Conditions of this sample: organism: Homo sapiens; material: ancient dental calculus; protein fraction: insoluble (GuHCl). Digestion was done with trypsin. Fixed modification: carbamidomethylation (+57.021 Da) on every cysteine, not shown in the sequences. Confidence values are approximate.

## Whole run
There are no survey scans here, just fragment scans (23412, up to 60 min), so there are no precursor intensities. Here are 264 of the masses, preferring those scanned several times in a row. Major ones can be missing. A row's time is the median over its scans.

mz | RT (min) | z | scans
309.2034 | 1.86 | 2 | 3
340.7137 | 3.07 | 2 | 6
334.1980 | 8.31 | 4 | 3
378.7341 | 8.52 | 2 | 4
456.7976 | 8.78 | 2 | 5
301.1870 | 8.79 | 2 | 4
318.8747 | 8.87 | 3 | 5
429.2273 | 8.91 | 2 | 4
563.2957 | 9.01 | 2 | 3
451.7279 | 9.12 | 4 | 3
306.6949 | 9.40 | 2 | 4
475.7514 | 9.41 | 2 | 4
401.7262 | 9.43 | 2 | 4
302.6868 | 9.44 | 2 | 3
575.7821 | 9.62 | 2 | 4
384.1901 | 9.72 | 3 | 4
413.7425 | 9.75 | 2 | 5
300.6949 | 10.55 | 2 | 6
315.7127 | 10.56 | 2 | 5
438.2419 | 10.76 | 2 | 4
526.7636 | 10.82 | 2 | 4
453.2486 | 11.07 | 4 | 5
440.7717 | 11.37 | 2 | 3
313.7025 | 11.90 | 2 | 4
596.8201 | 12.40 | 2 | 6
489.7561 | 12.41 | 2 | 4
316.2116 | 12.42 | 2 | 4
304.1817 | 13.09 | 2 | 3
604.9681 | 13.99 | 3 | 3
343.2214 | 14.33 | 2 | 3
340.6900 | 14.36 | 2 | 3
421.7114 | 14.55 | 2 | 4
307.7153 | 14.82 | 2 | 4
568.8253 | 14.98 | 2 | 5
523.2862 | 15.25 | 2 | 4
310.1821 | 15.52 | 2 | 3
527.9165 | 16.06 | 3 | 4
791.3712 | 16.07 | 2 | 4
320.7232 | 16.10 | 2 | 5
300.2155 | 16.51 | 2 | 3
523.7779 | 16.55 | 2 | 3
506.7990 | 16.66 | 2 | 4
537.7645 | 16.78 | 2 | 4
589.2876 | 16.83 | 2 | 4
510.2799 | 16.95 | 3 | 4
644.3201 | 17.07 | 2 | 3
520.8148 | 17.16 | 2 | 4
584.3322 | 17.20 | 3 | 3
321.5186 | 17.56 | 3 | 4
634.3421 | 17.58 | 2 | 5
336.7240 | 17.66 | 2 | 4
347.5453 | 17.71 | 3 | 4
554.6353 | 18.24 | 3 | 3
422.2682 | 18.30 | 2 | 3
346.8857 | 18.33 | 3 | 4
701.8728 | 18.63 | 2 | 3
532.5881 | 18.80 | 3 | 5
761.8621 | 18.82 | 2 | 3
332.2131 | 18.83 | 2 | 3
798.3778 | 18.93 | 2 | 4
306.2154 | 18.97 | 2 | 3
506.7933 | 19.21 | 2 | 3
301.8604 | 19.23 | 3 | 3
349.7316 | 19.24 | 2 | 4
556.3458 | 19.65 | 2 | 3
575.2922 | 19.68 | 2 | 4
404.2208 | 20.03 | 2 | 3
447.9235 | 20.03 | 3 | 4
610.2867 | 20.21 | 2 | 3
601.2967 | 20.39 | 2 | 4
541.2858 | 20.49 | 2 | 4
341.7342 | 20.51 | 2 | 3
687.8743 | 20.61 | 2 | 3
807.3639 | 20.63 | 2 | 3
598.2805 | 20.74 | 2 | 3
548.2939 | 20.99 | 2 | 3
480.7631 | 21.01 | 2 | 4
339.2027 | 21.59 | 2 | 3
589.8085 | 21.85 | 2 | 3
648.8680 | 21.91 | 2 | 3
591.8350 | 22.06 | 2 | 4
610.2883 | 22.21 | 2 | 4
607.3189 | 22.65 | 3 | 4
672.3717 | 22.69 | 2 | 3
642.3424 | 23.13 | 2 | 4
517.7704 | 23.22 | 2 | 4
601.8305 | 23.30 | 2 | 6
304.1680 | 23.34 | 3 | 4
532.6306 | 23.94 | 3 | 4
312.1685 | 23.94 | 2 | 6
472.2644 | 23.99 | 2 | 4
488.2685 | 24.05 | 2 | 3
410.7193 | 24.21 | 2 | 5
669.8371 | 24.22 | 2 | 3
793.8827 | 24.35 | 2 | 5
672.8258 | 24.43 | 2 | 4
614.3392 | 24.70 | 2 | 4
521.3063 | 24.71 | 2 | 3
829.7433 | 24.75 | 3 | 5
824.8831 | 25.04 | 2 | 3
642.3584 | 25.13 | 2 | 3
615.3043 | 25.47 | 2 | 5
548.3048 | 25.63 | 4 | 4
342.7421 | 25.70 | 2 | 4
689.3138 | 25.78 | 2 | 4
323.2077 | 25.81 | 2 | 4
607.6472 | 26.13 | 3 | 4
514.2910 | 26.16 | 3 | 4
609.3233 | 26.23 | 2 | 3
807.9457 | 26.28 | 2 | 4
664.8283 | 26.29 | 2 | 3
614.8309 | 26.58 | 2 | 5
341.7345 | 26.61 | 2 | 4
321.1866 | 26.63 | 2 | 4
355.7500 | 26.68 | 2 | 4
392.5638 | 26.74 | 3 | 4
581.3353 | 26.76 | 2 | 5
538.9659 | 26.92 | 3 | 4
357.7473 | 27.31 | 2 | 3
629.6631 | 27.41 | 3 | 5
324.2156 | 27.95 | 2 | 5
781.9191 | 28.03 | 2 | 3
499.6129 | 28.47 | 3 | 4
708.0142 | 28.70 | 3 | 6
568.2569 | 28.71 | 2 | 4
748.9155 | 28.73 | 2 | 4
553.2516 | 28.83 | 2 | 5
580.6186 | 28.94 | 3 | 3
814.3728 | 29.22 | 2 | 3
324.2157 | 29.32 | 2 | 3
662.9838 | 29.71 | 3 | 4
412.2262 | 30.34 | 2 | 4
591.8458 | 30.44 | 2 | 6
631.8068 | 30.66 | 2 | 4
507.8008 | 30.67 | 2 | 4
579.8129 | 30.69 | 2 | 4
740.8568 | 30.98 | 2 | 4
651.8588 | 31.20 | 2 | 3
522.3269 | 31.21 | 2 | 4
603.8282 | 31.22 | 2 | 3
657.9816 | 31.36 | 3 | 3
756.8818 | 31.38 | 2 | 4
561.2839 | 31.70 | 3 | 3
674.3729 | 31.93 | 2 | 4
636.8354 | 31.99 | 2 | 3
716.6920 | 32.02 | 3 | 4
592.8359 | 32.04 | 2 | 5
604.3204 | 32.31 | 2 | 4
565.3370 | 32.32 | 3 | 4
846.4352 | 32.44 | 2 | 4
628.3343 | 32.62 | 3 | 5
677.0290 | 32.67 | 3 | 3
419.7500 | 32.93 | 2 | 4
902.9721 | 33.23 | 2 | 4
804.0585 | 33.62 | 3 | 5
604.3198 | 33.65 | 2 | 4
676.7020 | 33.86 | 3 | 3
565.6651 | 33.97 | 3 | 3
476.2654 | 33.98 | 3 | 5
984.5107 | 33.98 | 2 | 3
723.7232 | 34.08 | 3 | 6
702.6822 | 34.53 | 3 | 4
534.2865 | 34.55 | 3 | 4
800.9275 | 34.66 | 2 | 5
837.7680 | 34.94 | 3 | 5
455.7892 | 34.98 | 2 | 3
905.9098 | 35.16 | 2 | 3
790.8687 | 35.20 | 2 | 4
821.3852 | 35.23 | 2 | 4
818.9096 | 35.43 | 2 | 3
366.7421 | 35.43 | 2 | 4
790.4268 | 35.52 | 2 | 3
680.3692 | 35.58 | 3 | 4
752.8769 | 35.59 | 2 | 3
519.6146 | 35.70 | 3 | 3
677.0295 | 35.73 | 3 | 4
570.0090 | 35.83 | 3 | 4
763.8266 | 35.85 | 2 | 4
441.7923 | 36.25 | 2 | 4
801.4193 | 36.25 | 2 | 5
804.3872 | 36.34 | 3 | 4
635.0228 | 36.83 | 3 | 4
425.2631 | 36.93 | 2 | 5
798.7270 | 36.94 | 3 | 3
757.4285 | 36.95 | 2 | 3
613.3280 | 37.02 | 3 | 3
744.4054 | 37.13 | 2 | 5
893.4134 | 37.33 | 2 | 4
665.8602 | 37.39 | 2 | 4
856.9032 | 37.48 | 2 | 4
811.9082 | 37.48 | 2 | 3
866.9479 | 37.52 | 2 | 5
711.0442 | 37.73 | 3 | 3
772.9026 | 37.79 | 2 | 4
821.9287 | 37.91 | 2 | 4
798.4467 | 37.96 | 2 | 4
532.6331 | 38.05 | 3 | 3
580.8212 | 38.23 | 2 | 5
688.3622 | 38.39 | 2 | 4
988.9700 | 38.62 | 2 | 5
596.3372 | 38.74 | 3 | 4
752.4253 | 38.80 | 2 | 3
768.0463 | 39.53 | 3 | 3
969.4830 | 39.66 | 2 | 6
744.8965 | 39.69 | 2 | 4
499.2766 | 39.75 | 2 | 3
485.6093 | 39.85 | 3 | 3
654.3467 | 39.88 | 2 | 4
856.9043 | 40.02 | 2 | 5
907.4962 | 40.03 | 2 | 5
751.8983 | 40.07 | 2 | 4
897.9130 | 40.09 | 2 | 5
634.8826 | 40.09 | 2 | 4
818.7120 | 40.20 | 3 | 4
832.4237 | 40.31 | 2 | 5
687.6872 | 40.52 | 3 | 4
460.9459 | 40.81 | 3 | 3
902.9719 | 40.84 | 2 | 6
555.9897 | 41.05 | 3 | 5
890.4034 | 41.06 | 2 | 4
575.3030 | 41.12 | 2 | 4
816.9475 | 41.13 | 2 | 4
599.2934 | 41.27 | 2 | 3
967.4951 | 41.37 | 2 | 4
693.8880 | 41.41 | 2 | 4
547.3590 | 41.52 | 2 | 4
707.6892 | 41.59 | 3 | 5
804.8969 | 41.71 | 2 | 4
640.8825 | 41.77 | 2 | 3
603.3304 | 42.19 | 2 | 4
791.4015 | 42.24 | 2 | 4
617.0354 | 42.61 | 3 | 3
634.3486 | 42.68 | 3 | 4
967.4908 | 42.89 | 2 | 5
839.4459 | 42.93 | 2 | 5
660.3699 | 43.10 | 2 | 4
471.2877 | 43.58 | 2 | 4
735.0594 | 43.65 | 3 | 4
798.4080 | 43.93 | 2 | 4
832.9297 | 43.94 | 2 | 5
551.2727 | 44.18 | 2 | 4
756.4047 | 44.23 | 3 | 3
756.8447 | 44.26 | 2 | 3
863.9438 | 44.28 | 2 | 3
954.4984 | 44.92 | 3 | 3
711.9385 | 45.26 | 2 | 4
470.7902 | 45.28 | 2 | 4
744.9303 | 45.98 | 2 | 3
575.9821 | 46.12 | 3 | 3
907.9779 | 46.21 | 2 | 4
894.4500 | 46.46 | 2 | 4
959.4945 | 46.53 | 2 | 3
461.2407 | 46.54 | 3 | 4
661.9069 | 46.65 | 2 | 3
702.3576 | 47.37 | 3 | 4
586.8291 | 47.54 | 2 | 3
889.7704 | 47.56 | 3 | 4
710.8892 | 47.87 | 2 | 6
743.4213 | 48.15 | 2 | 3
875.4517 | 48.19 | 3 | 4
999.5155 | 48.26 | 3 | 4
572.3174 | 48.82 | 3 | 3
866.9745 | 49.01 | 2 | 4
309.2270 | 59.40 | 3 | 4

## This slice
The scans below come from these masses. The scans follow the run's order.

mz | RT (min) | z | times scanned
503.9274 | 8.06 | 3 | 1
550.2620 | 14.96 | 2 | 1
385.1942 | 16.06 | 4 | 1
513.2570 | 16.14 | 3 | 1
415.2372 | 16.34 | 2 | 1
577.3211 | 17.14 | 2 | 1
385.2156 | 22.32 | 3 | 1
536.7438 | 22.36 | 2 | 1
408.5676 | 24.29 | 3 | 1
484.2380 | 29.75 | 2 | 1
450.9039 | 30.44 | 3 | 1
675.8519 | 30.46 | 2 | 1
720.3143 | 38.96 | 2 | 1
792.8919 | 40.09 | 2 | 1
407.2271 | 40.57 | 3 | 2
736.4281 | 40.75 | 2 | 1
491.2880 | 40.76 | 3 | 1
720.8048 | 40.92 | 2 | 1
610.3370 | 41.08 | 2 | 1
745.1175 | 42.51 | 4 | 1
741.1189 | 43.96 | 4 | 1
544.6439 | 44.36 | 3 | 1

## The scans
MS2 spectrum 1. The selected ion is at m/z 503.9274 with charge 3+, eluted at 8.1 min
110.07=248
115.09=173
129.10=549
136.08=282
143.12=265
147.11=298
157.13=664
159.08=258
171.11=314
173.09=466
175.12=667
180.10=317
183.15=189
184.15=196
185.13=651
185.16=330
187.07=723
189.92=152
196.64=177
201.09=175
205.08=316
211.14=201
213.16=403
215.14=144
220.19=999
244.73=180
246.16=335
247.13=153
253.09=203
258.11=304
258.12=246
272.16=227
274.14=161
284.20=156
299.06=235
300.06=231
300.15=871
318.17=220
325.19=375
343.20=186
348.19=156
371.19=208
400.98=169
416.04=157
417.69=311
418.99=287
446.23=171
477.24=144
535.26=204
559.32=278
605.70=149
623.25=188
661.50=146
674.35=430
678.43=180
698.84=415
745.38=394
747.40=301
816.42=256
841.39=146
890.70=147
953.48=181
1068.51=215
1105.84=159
Annotation:
y(1) 175.12
y(2) 246.16
y(4) 446.23
y(5) 559.32
y(6) 674.35
y(7) 745.38
y(8) 816.42
y(9) 953.48
y(9)++ 477.24
y(10) 1068.51
y(13)++ 698.84
b(2) 185.13
a(2) 157.13
int(AAD) 258.11
int(ADL) 300.15
int(AADL) 371.19
H immonium 110.07
Putative IDs:
1. LAEKDHAADLAEAR, almost certain, 99%

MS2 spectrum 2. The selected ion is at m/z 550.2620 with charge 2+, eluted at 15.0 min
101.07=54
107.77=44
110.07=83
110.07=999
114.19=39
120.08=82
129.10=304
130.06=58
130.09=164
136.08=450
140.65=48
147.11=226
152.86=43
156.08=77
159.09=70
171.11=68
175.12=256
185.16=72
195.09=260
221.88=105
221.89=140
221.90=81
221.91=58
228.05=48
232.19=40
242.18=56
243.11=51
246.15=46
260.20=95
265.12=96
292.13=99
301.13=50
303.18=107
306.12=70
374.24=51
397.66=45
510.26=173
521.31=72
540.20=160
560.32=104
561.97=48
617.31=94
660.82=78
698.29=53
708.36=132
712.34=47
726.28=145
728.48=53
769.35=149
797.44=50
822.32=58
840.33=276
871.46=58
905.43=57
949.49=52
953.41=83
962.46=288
Annotation:
y(1) 147.11
y(2) 260.20
y(3) 374.24
y(4) 560.32
y(7) 905.43
y(8) 962.46
b(2) 195.09
b(5) 540.20
b(6) 726.28
b(7) 840.33
b(8) 953.41
y(1)-H2O 129.10
y(1)-NH3 130.09
y(2)-H2O 242.18
b(3)-H2O 306.12
b(7)-H2O 822.32
a(6) 698.29
int(WN) 301.13
H immonium 110.07
W immonium 159.09
Putative IDs:
1. HGESEWNLK, almost certain, 99%

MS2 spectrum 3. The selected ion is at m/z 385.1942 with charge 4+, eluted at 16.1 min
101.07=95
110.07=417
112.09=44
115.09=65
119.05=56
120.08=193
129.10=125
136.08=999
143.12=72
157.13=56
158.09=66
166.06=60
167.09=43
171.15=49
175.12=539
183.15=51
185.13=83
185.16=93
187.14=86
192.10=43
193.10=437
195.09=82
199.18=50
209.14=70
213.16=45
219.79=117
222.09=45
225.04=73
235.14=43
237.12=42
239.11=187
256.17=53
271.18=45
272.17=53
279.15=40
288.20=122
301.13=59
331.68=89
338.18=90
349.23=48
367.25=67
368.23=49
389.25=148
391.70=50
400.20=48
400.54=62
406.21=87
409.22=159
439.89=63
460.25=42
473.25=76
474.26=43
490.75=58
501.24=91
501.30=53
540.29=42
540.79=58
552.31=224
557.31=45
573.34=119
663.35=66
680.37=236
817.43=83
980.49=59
Annotation:
y(1) 175.12
y(2) 288.20
y(3) 389.25
y(4) 552.31
y(5) 680.37
y(6) 817.43
y(6)++ 409.22
y(7) 980.49
y(7)++ 490.75
y(8)++ 540.29
y(9)+++ 406.21
y(10)+++ 439.89
y(1)-NH3 158.09
y(2)-NH3 271.18
y(5)-NH3 663.35
y(5)-H2O++ 331.68
a(2) 193.10
int(TH) 239.11
int(YH) 301.13
int(THV) 338.18
int(HVY) 400.20
Q immonium 101.07
H immonium 110.07
R-NH3 immonium 112.09
Y immonium 136.08
Putative IDs:
1. GYTHVYHQYTIR, almost certain, 99%

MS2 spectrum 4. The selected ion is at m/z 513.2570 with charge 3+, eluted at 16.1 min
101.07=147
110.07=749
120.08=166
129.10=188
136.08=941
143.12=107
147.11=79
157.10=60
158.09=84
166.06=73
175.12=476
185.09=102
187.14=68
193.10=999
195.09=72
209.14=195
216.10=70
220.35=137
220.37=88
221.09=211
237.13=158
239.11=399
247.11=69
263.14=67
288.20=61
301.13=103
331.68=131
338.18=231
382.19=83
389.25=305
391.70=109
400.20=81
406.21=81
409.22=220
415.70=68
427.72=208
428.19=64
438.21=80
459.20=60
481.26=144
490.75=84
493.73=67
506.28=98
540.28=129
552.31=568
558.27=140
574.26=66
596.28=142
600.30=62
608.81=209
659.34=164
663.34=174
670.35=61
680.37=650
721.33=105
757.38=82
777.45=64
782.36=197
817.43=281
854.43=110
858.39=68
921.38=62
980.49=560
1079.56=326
Same neutral mass as scan 3, at another charge and at about the same time. The peaks in common include that scan's y(4), y(5), y(6), y(6)++, y(7), y(7)++, y(8)++ and y(9)+++.
Annotation:
y(1) 175.12
y(2) 288.20
y(3) 389.25
y(4) 552.31
y(5) 680.37
y(6) 817.43
y(6)++ 409.22
y(7) 980.49
y(7)++ 490.75
y(8) 1079.56
y(8)++ 540.28
y(9)++ 608.81
y(9)+++ 406.21
y(10)++ 659.34
b(2) 221.09
b(4) 459.20
b(5) 558.27
b(6) 721.33
b(7) 858.39
b(8)++ 493.73
y(1)-NH3 158.09
y(5)-NH3 663.34
y(5)-H2O++ 331.68
y(9)-NH3++ 600.30
a(2) 193.10
int(HV-CO) 209.14
int(HV) 237.13
int(TH) 239.11
int(VY) 263.14
int(YH) 301.13
int(THV) 338.18
int(HVY) 400.20
Q immonium 101.07
H immonium 110.07
Y immonium 136.08
Putative IDs:
1. GYTHVYHQYTIR, almost certain, 99%

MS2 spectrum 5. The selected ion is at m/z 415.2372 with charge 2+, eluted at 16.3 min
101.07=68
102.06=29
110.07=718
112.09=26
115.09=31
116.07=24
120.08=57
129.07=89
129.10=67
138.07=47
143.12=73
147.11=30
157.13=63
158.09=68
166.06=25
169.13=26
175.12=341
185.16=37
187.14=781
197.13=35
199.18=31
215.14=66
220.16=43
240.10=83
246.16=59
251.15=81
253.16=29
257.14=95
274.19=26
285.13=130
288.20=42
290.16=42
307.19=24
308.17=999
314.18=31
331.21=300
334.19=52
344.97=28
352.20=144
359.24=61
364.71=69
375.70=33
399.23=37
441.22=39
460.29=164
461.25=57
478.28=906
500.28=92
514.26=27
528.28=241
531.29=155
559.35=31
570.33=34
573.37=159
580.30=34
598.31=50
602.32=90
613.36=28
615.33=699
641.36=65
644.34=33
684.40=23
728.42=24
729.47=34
Annotation:
y(1) 175.12
y(2) 274.19
y(3) 331.21
y(4) 478.28
y(5) 615.33
y(5)++ 308.17
y(6) 728.42
y(6)++ 364.71
b(2) 215.14
b(3) 352.20
y(1)-NH3 158.09
y(3)-NH3 314.18
y(4)-NH3 461.25
y(5)-NH3 598.31
b(2)-H2O 197.13
b(3)-H2O 334.19
a(2) 187.14
int(IH) 251.15
int(HF-CO) 257.14
int(HF) 285.13
int(HFGV) 441.22
H immonium 110.07
R-NH3 immonium 112.09
F immonium 120.08
Putative IDs:
1. TIHFGVR, about even, 50%
2. TLHFGVR, about even, 50%

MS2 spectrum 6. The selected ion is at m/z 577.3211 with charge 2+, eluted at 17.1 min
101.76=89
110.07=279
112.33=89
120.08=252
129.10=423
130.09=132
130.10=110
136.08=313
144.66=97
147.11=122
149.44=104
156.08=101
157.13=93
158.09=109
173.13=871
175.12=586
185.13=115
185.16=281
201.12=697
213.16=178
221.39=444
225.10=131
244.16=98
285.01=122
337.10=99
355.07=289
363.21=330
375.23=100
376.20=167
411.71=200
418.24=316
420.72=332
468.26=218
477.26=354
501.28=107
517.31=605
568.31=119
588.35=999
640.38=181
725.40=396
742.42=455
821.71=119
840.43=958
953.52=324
Annotation:
y(1) 175.12
y(4) 418.24
y(5) 517.31
y(6) 588.35
y(7) 725.40
y(7)++ 363.21
y(8) 840.43
y(8)++ 420.72
y(9) 953.52
y(9)++ 477.26
b(2) 201.12
y(1)-NH3 158.09
y(8)-H2O++ 411.71
y(9)-H2O++ 468.26
a(2) 173.13
precursor-H2O++ 568.31
H immonium 110.07
Putative IDs:
1. SLLDHAVTAAR, almost certain, 99%

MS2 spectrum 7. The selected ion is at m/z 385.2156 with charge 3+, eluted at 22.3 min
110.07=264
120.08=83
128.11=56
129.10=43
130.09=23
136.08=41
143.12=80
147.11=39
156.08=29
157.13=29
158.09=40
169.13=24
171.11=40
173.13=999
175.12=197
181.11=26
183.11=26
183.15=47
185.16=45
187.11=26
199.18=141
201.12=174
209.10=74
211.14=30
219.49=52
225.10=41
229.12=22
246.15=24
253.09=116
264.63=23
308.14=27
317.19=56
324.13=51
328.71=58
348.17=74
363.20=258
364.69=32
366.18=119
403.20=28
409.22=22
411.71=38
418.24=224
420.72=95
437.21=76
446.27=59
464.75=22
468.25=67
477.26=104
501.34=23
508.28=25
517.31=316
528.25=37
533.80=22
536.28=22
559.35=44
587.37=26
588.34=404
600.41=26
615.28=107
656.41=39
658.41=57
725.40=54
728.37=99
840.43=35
Same neutral mass as scan 6, in a different charge state, but 5 min later. The peaks in common include that scan's y(4), y(5), y(6), y(7), y(7)++, y(8), y(8)++ and y(9)++.
Annotation:
y(1) 175.12
y(2) 246.15
y(3) 317.19
y(4) 418.24
y(5) 517.31
y(6) 588.34
y(7) 725.40
y(7)++ 363.20
y(8) 840.43
y(8)++ 420.72
y(9)++ 477.26
y(10)++ 533.80
b(2) 201.12
y(1)-NH3 158.09
y(8)-H2O++ 411.71
y(9)-H2O++ 468.25
b(2)-H2O 183.11
a(2) 173.13
int(AV-CO) 143.12
int(AV) 171.11
int(HA-CO) 181.11
int(HA) 209.10
int(DH-CO) 225.10
int(LD) 229.12
int(DH) 253.09
int(DHA) 324.13
int(LDH) 366.18
int(HAVT) 409.22
int(LDHA) 437.21
H immonium 110.07
Putative IDs:
1. SLLDHAVTAAR, almost certain, 99%

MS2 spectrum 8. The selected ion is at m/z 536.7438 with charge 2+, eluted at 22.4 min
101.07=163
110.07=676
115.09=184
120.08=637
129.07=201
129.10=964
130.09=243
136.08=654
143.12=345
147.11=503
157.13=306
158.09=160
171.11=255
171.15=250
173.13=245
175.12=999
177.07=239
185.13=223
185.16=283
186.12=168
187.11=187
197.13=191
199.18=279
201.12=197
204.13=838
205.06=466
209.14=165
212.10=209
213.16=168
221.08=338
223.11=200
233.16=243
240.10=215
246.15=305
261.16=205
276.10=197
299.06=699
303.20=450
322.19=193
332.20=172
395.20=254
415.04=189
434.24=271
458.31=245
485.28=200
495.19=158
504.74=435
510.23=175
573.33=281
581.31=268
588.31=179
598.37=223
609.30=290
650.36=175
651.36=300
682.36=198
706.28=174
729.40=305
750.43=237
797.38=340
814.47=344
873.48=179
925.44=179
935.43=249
Annotation:
y(1) 147.11
y(2) 204.13
y(3) 303.20
y(4) 434.24
y(5) 581.31
y(6) 682.36
y(7) 797.38
y(9) 925.44
b(2) 205.06
b(3) 276.10
y(1)-H2O 129.10
y(1)-NH3 130.09
y(2)-H2O 186.12
y(2)-NH3 187.11
b(3)-CH4SO 212.10
b(7)-CH4SO 706.28
a(2) 177.07
precursor-CH4SO++ 504.74
int(DTFM) 495.19
F immonium 120.08
Putative IDs:
1. M[Oxidation]GADTFMVGK, almost certain, 99%

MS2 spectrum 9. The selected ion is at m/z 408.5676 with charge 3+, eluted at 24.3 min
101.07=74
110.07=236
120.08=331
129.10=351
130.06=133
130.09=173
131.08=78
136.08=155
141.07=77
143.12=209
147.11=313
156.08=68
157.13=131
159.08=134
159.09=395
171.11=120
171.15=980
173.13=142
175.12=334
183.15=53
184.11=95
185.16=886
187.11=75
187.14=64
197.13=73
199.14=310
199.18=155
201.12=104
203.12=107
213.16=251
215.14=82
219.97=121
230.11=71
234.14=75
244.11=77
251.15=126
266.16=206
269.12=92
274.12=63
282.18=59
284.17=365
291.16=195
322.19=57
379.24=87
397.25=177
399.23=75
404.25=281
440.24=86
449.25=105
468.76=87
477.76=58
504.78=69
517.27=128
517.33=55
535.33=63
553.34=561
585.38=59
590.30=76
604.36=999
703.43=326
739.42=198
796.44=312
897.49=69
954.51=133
Annotation:
y(1) 147.11
y(2) 284.17
y(3) 397.25
y(5) 553.34
y(6) 739.42
y(7) 796.44
y(8) 897.49
y(8)++ 449.25
y(9) 954.51
y(9)++ 477.76
b(2) 199.14
y(1)-H2O 129.10
y(1)-NH3 130.09
y(2)-H2O 266.16
y(3)-H2O 379.24
y(8)-H2O++ 440.24
y(9)-H2O++ 468.76
a(2) 171.15
int(AGT) 230.11
H immonium 110.07
W immonium 159.09
Putative IDs:
1. VVAGTGWGVLHK, almost certain, 99%

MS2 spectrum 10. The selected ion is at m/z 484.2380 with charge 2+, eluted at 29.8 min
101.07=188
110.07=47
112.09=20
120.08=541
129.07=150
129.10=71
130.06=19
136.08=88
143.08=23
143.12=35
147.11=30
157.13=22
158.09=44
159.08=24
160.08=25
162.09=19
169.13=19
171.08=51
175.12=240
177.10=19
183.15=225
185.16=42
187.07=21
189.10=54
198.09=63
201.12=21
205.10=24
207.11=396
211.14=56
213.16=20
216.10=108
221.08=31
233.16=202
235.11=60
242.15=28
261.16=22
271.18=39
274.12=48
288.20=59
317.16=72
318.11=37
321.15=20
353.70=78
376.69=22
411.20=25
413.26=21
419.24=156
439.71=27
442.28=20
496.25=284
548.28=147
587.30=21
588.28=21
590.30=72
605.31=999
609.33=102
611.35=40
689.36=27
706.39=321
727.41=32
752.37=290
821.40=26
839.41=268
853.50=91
Annotation:
y(1) 175.12
y(2) 288.20
y(3) 419.24
y(4) 548.28
y(5) 605.31
y(6) 752.37
y(6)++ 376.69
y(7) 839.41
b(2) 129.07
b(3) 216.10
y(1)-NH3 158.09
y(2)-NH3 271.18
y(5)-H2O 587.30
y(5)-NH3 588.28
y(7)-H2O 821.40
y(7)-H2O++ 411.20
b(3)-H2O 198.09
a(2) 101.07
int(AS) 159.08
int(FG-CO) 177.10
int(GE) 187.07
int(FG) 205.10
int(SF-CO) 207.11
int(SF) 235.11
int(GEM) 318.11
R-NH3 immonium 112.09
F immonium 120.08
Putative IDs:
1. GASFGEMLR, almost certain, 99%

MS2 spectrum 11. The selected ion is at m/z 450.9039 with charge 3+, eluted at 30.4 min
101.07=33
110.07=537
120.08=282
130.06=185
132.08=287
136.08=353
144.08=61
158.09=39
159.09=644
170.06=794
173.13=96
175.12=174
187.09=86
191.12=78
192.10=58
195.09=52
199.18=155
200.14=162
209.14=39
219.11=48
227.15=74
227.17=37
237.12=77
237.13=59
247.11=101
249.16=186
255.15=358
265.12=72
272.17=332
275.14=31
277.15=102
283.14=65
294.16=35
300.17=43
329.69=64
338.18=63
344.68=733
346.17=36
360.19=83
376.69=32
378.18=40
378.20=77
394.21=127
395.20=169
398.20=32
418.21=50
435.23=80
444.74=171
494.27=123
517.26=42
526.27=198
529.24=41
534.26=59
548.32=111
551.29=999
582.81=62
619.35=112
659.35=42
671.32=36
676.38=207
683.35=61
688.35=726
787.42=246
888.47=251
Annotation:
y(1) 175.12
y(2) 338.18
y(3) 395.20
y(4) 494.27
y(5) 551.29
y(6) 688.35
y(6)++ 344.68
y(7) 787.42
y(7)++ 394.21
y(8) 888.47
y(8)++ 444.74
y(9)++ 526.27
y(10)++ 582.81
b(2) 300.17
y(1)-NH3 158.09
y(3)-NH3 378.18
y(5)-NH3 534.26
y(6)-NH3 671.32
y(9)-H2O++ 517.26
a(2) 272.17
a(3) 435.23
int(HG) 195.09
int(VH-CO) 209.14
int(YT-CO) 237.12
int(VH) 237.13
int(YT-H2O) 247.11
int(LY-CO) 249.16
int(YT) 265.12
int(LY) 277.15
int(VHG) 294.16
int(LYT-H2O) 360.19
int(LYT) 378.20
H immonium 110.07
Y immonium 136.08
W immonium 159.09
Putative IDs:
1. WLYTVHGVGYR, almost certain, 99%

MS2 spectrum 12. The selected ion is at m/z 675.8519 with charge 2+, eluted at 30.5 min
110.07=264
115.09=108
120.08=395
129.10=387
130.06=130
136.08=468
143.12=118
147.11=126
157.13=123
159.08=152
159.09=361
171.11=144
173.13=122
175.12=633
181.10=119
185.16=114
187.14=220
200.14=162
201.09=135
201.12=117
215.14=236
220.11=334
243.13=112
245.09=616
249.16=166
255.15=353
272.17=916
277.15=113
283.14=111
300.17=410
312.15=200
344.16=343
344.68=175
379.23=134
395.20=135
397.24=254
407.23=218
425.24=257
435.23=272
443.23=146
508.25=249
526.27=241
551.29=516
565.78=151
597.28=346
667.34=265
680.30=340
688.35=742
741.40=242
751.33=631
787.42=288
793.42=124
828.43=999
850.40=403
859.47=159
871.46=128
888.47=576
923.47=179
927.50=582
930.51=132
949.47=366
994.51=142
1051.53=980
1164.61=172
The same neutral mass as scan 11, in a different charge state and at about the same time. The peaks in common include that scan's y(1), y(3), y(5), y(6), y(6)++, y(7), y(8) and y(9)++.
Annotation:
y(1) 175.12
y(3) 395.20
y(5) 551.29
y(6) 688.35
y(6)++ 344.68
y(7) 787.42
y(8) 888.47
y(9) 1051.53
y(9)++ 526.27
y(10) 1164.61
b(2) 300.17
a(2) 272.17
a(3) 435.23
precursor-NH3++ 667.34
H immonium 110.07
Y immonium 136.08
W immonium 159.09
Putative IDs:
1. WLYTVHGVGYR, almost certain, 99%

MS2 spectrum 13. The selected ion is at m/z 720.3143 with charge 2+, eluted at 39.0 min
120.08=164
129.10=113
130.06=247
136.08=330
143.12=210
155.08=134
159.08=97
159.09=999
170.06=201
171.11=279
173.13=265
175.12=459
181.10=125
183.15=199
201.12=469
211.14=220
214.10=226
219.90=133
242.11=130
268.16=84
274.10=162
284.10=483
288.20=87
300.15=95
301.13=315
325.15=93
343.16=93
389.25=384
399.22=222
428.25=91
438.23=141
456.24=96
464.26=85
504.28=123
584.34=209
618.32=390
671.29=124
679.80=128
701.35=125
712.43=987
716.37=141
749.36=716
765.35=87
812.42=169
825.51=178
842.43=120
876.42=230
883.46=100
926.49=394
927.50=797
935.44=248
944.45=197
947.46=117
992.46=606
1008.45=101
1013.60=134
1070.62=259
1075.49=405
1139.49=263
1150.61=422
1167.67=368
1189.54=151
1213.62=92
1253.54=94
Annotation:
y(1) 175.12
y(2) 288.20
y(3) 389.25
y(4) 504.28
y(5) 618.32
y(6) 749.36
y(7) 935.44
y(8) 992.46
y(9) 1139.49
y(10) 1253.54
b(2) 301.13
y(9)-CH4SO 1075.49
y(10)-CH4SO 1189.54
b(2)-NH3 284.10
W immonium 159.09
Putative IDs:
1. WNM[Oxidation]GWMNDTLR, almost certain, 99%

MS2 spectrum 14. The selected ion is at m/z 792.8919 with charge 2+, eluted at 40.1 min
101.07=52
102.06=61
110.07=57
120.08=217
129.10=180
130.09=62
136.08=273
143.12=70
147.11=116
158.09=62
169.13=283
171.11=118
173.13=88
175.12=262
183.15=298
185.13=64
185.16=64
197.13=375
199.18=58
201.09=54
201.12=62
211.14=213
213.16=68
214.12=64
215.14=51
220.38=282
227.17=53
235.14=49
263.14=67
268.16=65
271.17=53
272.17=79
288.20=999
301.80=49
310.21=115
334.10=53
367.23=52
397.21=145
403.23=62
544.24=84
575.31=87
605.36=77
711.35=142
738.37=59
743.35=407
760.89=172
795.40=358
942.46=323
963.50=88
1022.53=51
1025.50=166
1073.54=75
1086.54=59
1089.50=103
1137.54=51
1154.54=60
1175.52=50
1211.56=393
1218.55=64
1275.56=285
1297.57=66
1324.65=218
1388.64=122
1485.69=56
Annotation:
y(1) 175.12
y(2) 288.20
y(3) 403.23
y(5) 575.31
y(6) 738.37
y(7) 795.40
y(8) 942.46
y(9) 1089.50
y(10) 1218.55
y(11) 1275.56
y(12) 1388.64
y(13) 1485.69
y(13)++ 743.35
b(2) 197.13
b(3) 310.21
b(4) 367.23
b(12) 1297.57
y(1)-NH3 158.09
y(2)-NH3 271.17
y(9)-CH4SO 1025.50
y(10)-CH4SO 1154.54
y(11)-CH4SO 1211.56
y(12)-CH4SO 1324.65
y(13)-CH4SO++ 711.35
a(2) 169.13
precursor-CH4SO++ 760.89
int(LG-CO) 143.12
int(LG) 171.11
int(PL-CO) 183.15
int(PL) 211.14
int(PLG) 268.16
int(GEM[Oxidation]) 334.10
int(PLGE) 397.21
int(PLGEM[Oxidation]) 544.24
E immonium 102.06
F immonium 120.08
Y immonium 136.08
Putative IDs:
1. VPLGEM[Oxidation]FGYATDLR, almost certain, 99%

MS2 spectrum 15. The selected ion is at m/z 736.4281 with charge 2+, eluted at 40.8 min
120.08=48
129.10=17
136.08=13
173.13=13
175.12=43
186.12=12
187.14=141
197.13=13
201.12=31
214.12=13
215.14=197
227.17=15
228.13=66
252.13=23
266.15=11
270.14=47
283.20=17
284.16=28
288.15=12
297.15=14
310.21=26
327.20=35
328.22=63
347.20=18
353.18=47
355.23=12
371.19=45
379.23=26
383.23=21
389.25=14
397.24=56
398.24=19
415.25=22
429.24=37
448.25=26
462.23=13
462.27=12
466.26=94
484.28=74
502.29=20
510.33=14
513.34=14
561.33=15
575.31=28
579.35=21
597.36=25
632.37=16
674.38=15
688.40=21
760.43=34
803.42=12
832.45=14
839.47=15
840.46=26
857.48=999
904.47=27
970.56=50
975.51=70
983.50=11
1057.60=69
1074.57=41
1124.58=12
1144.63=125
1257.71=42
Annotation:
y(1) 175.12
y(4) 462.27
y(5) 561.33
y(6) 632.37
y(8) 760.43
y(9) 857.48
y(9)++ 429.24
y(10) 970.56
y(11) 1057.60
y(12) 1144.63
y(13) 1257.71
b(2) 215.14
b(3) 328.22
b(4) 415.25
b(5) 502.29
y(9)-H2O 839.47
y(9)-NH3 840.46
b(2)-H2O 197.13
b(3)-H2O 310.21
b(4)-H2O 397.24
b(5)-H2O 484.28
b(6)-H2O 597.36
a(2) 187.14
int(LS-CO) 173.13
int(LS) 201.12
int(LL) 227.17
int(LSS-H2O) 270.14
int(LSS) 288.15
int(PGAA) 297.15
Putative IDs:
1. TLLSSIPGAAVTSVR, almost certain, 99%

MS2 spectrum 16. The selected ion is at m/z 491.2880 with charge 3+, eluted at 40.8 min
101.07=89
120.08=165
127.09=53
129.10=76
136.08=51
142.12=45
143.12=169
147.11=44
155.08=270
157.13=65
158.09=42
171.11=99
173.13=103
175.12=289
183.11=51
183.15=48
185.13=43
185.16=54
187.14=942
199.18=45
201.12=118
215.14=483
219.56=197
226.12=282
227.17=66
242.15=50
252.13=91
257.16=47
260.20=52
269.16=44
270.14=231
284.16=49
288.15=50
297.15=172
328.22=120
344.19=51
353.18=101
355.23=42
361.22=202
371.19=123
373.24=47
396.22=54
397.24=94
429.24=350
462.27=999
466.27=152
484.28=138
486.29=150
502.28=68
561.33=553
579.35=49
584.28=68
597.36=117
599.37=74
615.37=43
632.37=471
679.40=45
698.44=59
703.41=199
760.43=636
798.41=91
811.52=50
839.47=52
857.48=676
The same neutral mass as scan 15, at another charge and at about the same time. The peaks in common include scan 15's b(5), y(1), y(4), y(5), y(6), y(8), y(9) and y(9)++.
Annotation:
y(1) 175.12
y(3) 361.22
y(4) 462.27
y(5) 561.33
y(6) 632.37
y(7) 703.41
y(8) 760.43
y(9) 857.48
y(9)++ 429.24
b(2) 215.14
b(3) 328.22
b(5) 502.28
b(6) 615.37
y(1)-NH3 158.09
y(2)-NH3 257.16
y(3)-NH3 344.19
y(9)-H2O 839.47
b(4)-H2O 397.24
b(5)-H2O 484.28
b(6)-H2O 597.36
a(2) 187.14
int(PG-CO) 127.09
int(AV-CO) 143.12
int(PG) 155.08
int(AV) 171.11
int(LS-CO) 173.13
int(LS-H2O) 183.11
int(LL-CO) 199.18
int(LS) 201.12
int(PGA) 226.12
int(LL) 227.17
int(AAV) 242.15
int(LSS-H2O) 270.14
int(LSS) 288.15
int(PGAA) 297.15
int(PGAAV) 396.22
Putative IDs:
1. TLLSSIPGAAVTSVR, almost certain, 99%

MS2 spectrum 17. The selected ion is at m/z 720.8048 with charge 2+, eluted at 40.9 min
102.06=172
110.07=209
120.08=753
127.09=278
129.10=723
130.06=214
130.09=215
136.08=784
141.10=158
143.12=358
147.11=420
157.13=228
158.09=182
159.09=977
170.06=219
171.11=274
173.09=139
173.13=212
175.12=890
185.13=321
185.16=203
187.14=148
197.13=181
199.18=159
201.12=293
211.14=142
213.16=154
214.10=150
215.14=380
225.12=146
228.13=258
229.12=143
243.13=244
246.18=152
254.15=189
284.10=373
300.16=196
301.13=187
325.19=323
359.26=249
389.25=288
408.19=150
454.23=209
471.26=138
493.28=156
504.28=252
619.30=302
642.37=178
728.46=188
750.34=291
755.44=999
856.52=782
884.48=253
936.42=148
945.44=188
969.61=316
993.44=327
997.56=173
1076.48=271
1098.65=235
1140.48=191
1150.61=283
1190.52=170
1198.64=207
Compared with scan 13, this peptide measures about 0.98 Da heavier. The peaks in common include scan 13's b(2), y(1), y(3) and y(4). Shifted by that mass: that scan's y(5) to 619.30, y(6) to 750.34, y(7) to 936.42, y(8) to 993.44, y(9) to 1140.48.
Annotation:
y(1) 175.12
y(3) 389.25
y(4) 504.28
y(5) 619.30
y(6) 750.34
y(7) 936.42
y(8) 993.44
y(9) 1140.48
b(2) 301.13
y(1)-NH3 158.09
y(9)-CH4SO 1076.48
y(10)-CH4SO 1190.52
b(2)-NH3 284.10
W immonium 159.09
Putative IDs:
1. WNM[Oxidation]GWMN[Deamidated]DTLR, almost certain, 99%

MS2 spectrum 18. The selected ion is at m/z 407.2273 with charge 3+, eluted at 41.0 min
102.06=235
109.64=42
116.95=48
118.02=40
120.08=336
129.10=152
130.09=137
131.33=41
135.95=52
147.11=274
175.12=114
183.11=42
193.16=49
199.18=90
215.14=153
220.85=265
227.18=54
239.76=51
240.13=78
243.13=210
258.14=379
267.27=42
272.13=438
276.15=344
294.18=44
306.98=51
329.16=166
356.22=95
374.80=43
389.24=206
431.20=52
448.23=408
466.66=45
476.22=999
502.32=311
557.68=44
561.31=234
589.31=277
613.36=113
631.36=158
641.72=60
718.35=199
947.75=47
Annotation:
y(1) 147.11
y(2) 276.15
y(3) 389.24
y(4) 502.32
y(5) 631.36
b(2) 272.13
b(3) 329.16
b(4) 476.22
b(5) 589.31
b(6) 718.35
y(1)-H2O 129.10
y(1)-NH3 130.09
y(2)-H2O 258.14
y(5)-H2O 613.36
a(4) 448.23
a(5) 561.31
int(LI-CO) 199.18
int(LE-CO) 215.14
int(LI) 227.18
int(LE) 243.13
int(LEL) 356.22
E immonium 102.06
F immonium 120.08
Putative IDs:
1. RN[Deamidated]GFLELIEK, almost certain, 99%

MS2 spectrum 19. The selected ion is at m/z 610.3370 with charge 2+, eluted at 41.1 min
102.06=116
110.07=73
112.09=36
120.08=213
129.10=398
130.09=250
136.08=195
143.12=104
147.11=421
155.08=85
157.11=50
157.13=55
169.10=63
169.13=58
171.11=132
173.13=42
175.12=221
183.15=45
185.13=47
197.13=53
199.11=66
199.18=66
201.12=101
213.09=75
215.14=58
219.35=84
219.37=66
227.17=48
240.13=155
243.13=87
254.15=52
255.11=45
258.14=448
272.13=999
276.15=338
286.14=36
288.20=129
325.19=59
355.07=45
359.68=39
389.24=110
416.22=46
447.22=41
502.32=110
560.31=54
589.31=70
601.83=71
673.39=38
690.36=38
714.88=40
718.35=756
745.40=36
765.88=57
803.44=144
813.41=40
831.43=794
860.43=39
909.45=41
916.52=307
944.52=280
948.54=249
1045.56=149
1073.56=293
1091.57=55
Same neutral mass as scan 18, in a different charge state and at about the same time. The peaks in common include that scan's b(2), b(5), b(6), y(1), y(2), y(3) and y(4).
Annotation:
y(1) 147.11
y(2) 276.15
y(3) 389.24
y(4) 502.32
y(8) 948.54
b(2) 272.13
b(5) 589.31
b(6) 718.35
b(6)++ 359.68
b(7) 831.43
b(7)++ 416.22
b(8) 944.52
b(9) 1073.56
y(1)-H2O 129.10
y(1)-NH3 130.09
y(2)-H2O 258.14
b(2)-NH3 255.11
a(6) 690.36
a(7) 803.44
a(8) 916.52
a(9) 1045.56
precursor-NH3++ 601.83
int(LI-CO) 199.18
int(LE-CO) 215.14
int(LI) 227.17
int(LE) 243.13
int(GFLE) 447.22
E immonium 102.06
R-NH3 immonium 112.09
F immonium 120.08
Putative IDs:
1. RN[Deamidated]GFLELIEK, almost certain, 99%

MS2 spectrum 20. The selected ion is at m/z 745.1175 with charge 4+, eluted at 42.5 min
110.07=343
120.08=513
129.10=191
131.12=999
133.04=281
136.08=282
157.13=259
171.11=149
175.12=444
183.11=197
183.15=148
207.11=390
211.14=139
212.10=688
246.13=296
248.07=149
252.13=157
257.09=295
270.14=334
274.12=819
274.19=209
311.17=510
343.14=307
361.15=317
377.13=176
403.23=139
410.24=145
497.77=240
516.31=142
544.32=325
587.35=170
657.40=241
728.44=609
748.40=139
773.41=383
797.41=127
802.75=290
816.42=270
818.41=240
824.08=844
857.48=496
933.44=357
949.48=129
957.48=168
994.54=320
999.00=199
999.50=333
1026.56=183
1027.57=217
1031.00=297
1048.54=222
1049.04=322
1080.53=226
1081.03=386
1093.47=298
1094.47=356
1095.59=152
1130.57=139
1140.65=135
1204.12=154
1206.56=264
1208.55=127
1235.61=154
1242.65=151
Annotation:
y(1) 175.12
y(5) 544.32
y(6) 657.40
y(7) 728.44
y(8) 857.48
y(9) 994.54
y(9)++ 497.77
y(10) 1095.59
y(11) 1242.65
y(17)++ 957.48
y(18)++ 1031.00
y(19)++ 1080.53
y(22)++ 1235.61
y(22)+++ 824.08
b(2) 274.12
b(3) 361.15
y(18)-CH4SO++ 999.00
y(19)-CH4SO++ 1048.54
b(3)-H2O 343.14
b(21)-H2O++ 1208.55
a(2) 246.13
int(PNV) 311.17
int(PNVV) 410.24
H immonium 110.07
F immonium 120.08
C(cam) immonium 133.04
y(18)-CH4SO++ M+1 999.50
y(19)-CH4SO++ M+1 1049.04
y(19)++ M+1 1081.03
Putative IDs:
1. LCSFPNVVM[Oxidation]TSHQAFFTHEALGQIAR, almost certain, 99%

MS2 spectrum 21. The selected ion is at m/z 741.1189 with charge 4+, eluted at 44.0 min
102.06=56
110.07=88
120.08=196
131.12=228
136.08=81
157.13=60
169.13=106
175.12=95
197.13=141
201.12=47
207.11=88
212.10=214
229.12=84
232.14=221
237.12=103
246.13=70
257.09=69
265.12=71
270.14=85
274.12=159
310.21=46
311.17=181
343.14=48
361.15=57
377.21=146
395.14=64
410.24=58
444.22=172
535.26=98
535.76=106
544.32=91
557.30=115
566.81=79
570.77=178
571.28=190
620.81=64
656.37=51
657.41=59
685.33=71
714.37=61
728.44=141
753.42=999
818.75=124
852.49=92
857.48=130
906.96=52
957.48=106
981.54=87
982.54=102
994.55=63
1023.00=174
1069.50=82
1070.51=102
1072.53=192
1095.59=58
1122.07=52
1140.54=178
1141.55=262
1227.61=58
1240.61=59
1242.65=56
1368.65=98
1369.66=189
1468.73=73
Compared with scan 20, the neutral mass is about 15.99 Da lighter. The peaks in common include that scan's y(1), y(5), y(6), y(7), y(8), y(10), y(11) and y(17)++. Shifted by that mass, divided by the ion's charge: that scan's y(18)++ to 1023.00, y(19)++ to 1072.53, y(22)++ to 1227.61, y(22)+++ to 818.75.
Annotation:
y(1) 175.12
y(5) 544.32
y(6) 657.41
y(7) 728.44
y(8) 857.48
y(10) 1095.59
y(11) 1242.65
y(16)++ 906.96
y(17)++ 957.48
y(18)++ 1023.00
y(19)++ 1072.53
y(20)++ 1122.07
y(22)++ 1227.61
y(22)+++ 818.75
b(2) 274.12
b(3) 361.15
b(3)-H2O 343.14
a(2) 246.13
int(PNV) 311.17
int(CSF) 395.14
int(PNVV) 410.24
E immonium 102.06
H immonium 110.07
F immonium 120.08
Putative IDs:
1. LCSFPNVVMTSHQAFFTHEALGQIAR, almost certain, 99%

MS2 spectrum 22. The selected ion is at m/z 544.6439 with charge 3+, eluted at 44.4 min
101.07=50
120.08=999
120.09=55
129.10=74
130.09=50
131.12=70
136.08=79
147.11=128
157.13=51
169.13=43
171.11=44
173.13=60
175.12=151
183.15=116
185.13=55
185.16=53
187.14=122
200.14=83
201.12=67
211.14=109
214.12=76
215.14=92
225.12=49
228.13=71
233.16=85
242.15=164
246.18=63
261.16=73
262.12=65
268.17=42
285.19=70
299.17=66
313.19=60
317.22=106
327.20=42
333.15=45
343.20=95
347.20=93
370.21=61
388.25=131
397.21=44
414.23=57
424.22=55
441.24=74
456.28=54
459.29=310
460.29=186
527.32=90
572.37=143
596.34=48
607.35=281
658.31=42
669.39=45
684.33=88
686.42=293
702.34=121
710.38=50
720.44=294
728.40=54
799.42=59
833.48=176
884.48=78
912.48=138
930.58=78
Annotation:
y(1) 147.11
y(2) 246.18
y(3) 317.22
y(4) 388.25
y(5) 459.29
y(6) 572.37
y(7) 686.42
y(8) 833.48
b(2) 242.15
b(3) 343.20
b(4) 456.28
b(5) 527.32
b(7) 728.40
b(8) 799.42
y(1)-H2O 129.10
y(1)-NH3 130.09
y(7)-NH3 669.39
b(2)-NH3 225.12
b(6)-H2O 596.34
b(7)-H2O 710.38
int(LA-CO) 157.13
int(AV) 171.11
int(LA) 185.13
int(TL-CO) 187.14
int(NI-CO) 200.14
int(AAA) 214.12
int(TL) 215.14
int(NI) 228.13
int(FN) 262.12
int(NIA) 299.17
int(AAAV) 313.19
int(IAAA) 327.20
int(NAF) 333.15
int(NIAA) 370.21
int(QTLA) 414.23
Q immonium 101.07
F immonium 120.08
Putative IDs:
1. IQTLASNAFNIAAAVK, almost certain, 99%

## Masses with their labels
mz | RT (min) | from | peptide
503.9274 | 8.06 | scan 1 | LAEKDHAADLAEAR
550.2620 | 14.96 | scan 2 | HGESEWNLK
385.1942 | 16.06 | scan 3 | GYTHVYHQYTIR
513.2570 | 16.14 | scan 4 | GYTHVYHQYTIR
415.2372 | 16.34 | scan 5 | TIHFGVR (I or L uncertain)
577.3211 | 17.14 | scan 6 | SLLDHAVTAAR
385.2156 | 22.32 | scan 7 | SLLDHAVTAAR
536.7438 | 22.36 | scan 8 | M[Oxidation]GADTFMVGK
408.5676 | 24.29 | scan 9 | VVAGTGWGVLHK
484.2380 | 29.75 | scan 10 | GASFGEMLR
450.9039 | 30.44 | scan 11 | WLYTVHGVGYR
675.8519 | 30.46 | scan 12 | WLYTVHGVGYR
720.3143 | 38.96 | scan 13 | WNM[Oxidation]GWMNDTLR
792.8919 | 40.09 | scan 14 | VPLGEM[Oxidation]FGYATDLR
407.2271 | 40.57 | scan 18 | RN[Deamidated]GFLELIEK
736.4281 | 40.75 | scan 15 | TLLSSIPGAAVTSVR
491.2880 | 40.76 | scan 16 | TLLSSIPGAAVTSVR
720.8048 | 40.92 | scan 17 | WNM[Oxidation]GWMN[Deamidated]DTLR
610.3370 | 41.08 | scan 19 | RN[Deamidated]GFLELIEK
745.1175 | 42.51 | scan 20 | LCSFPNVVM[Oxidation]TSHQAFFTHEALGQIAR
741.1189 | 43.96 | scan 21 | LCSFPNVVMTSHQAFFTHEALGQIAR
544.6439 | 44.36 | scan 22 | IQTLASNAFNIAAAVK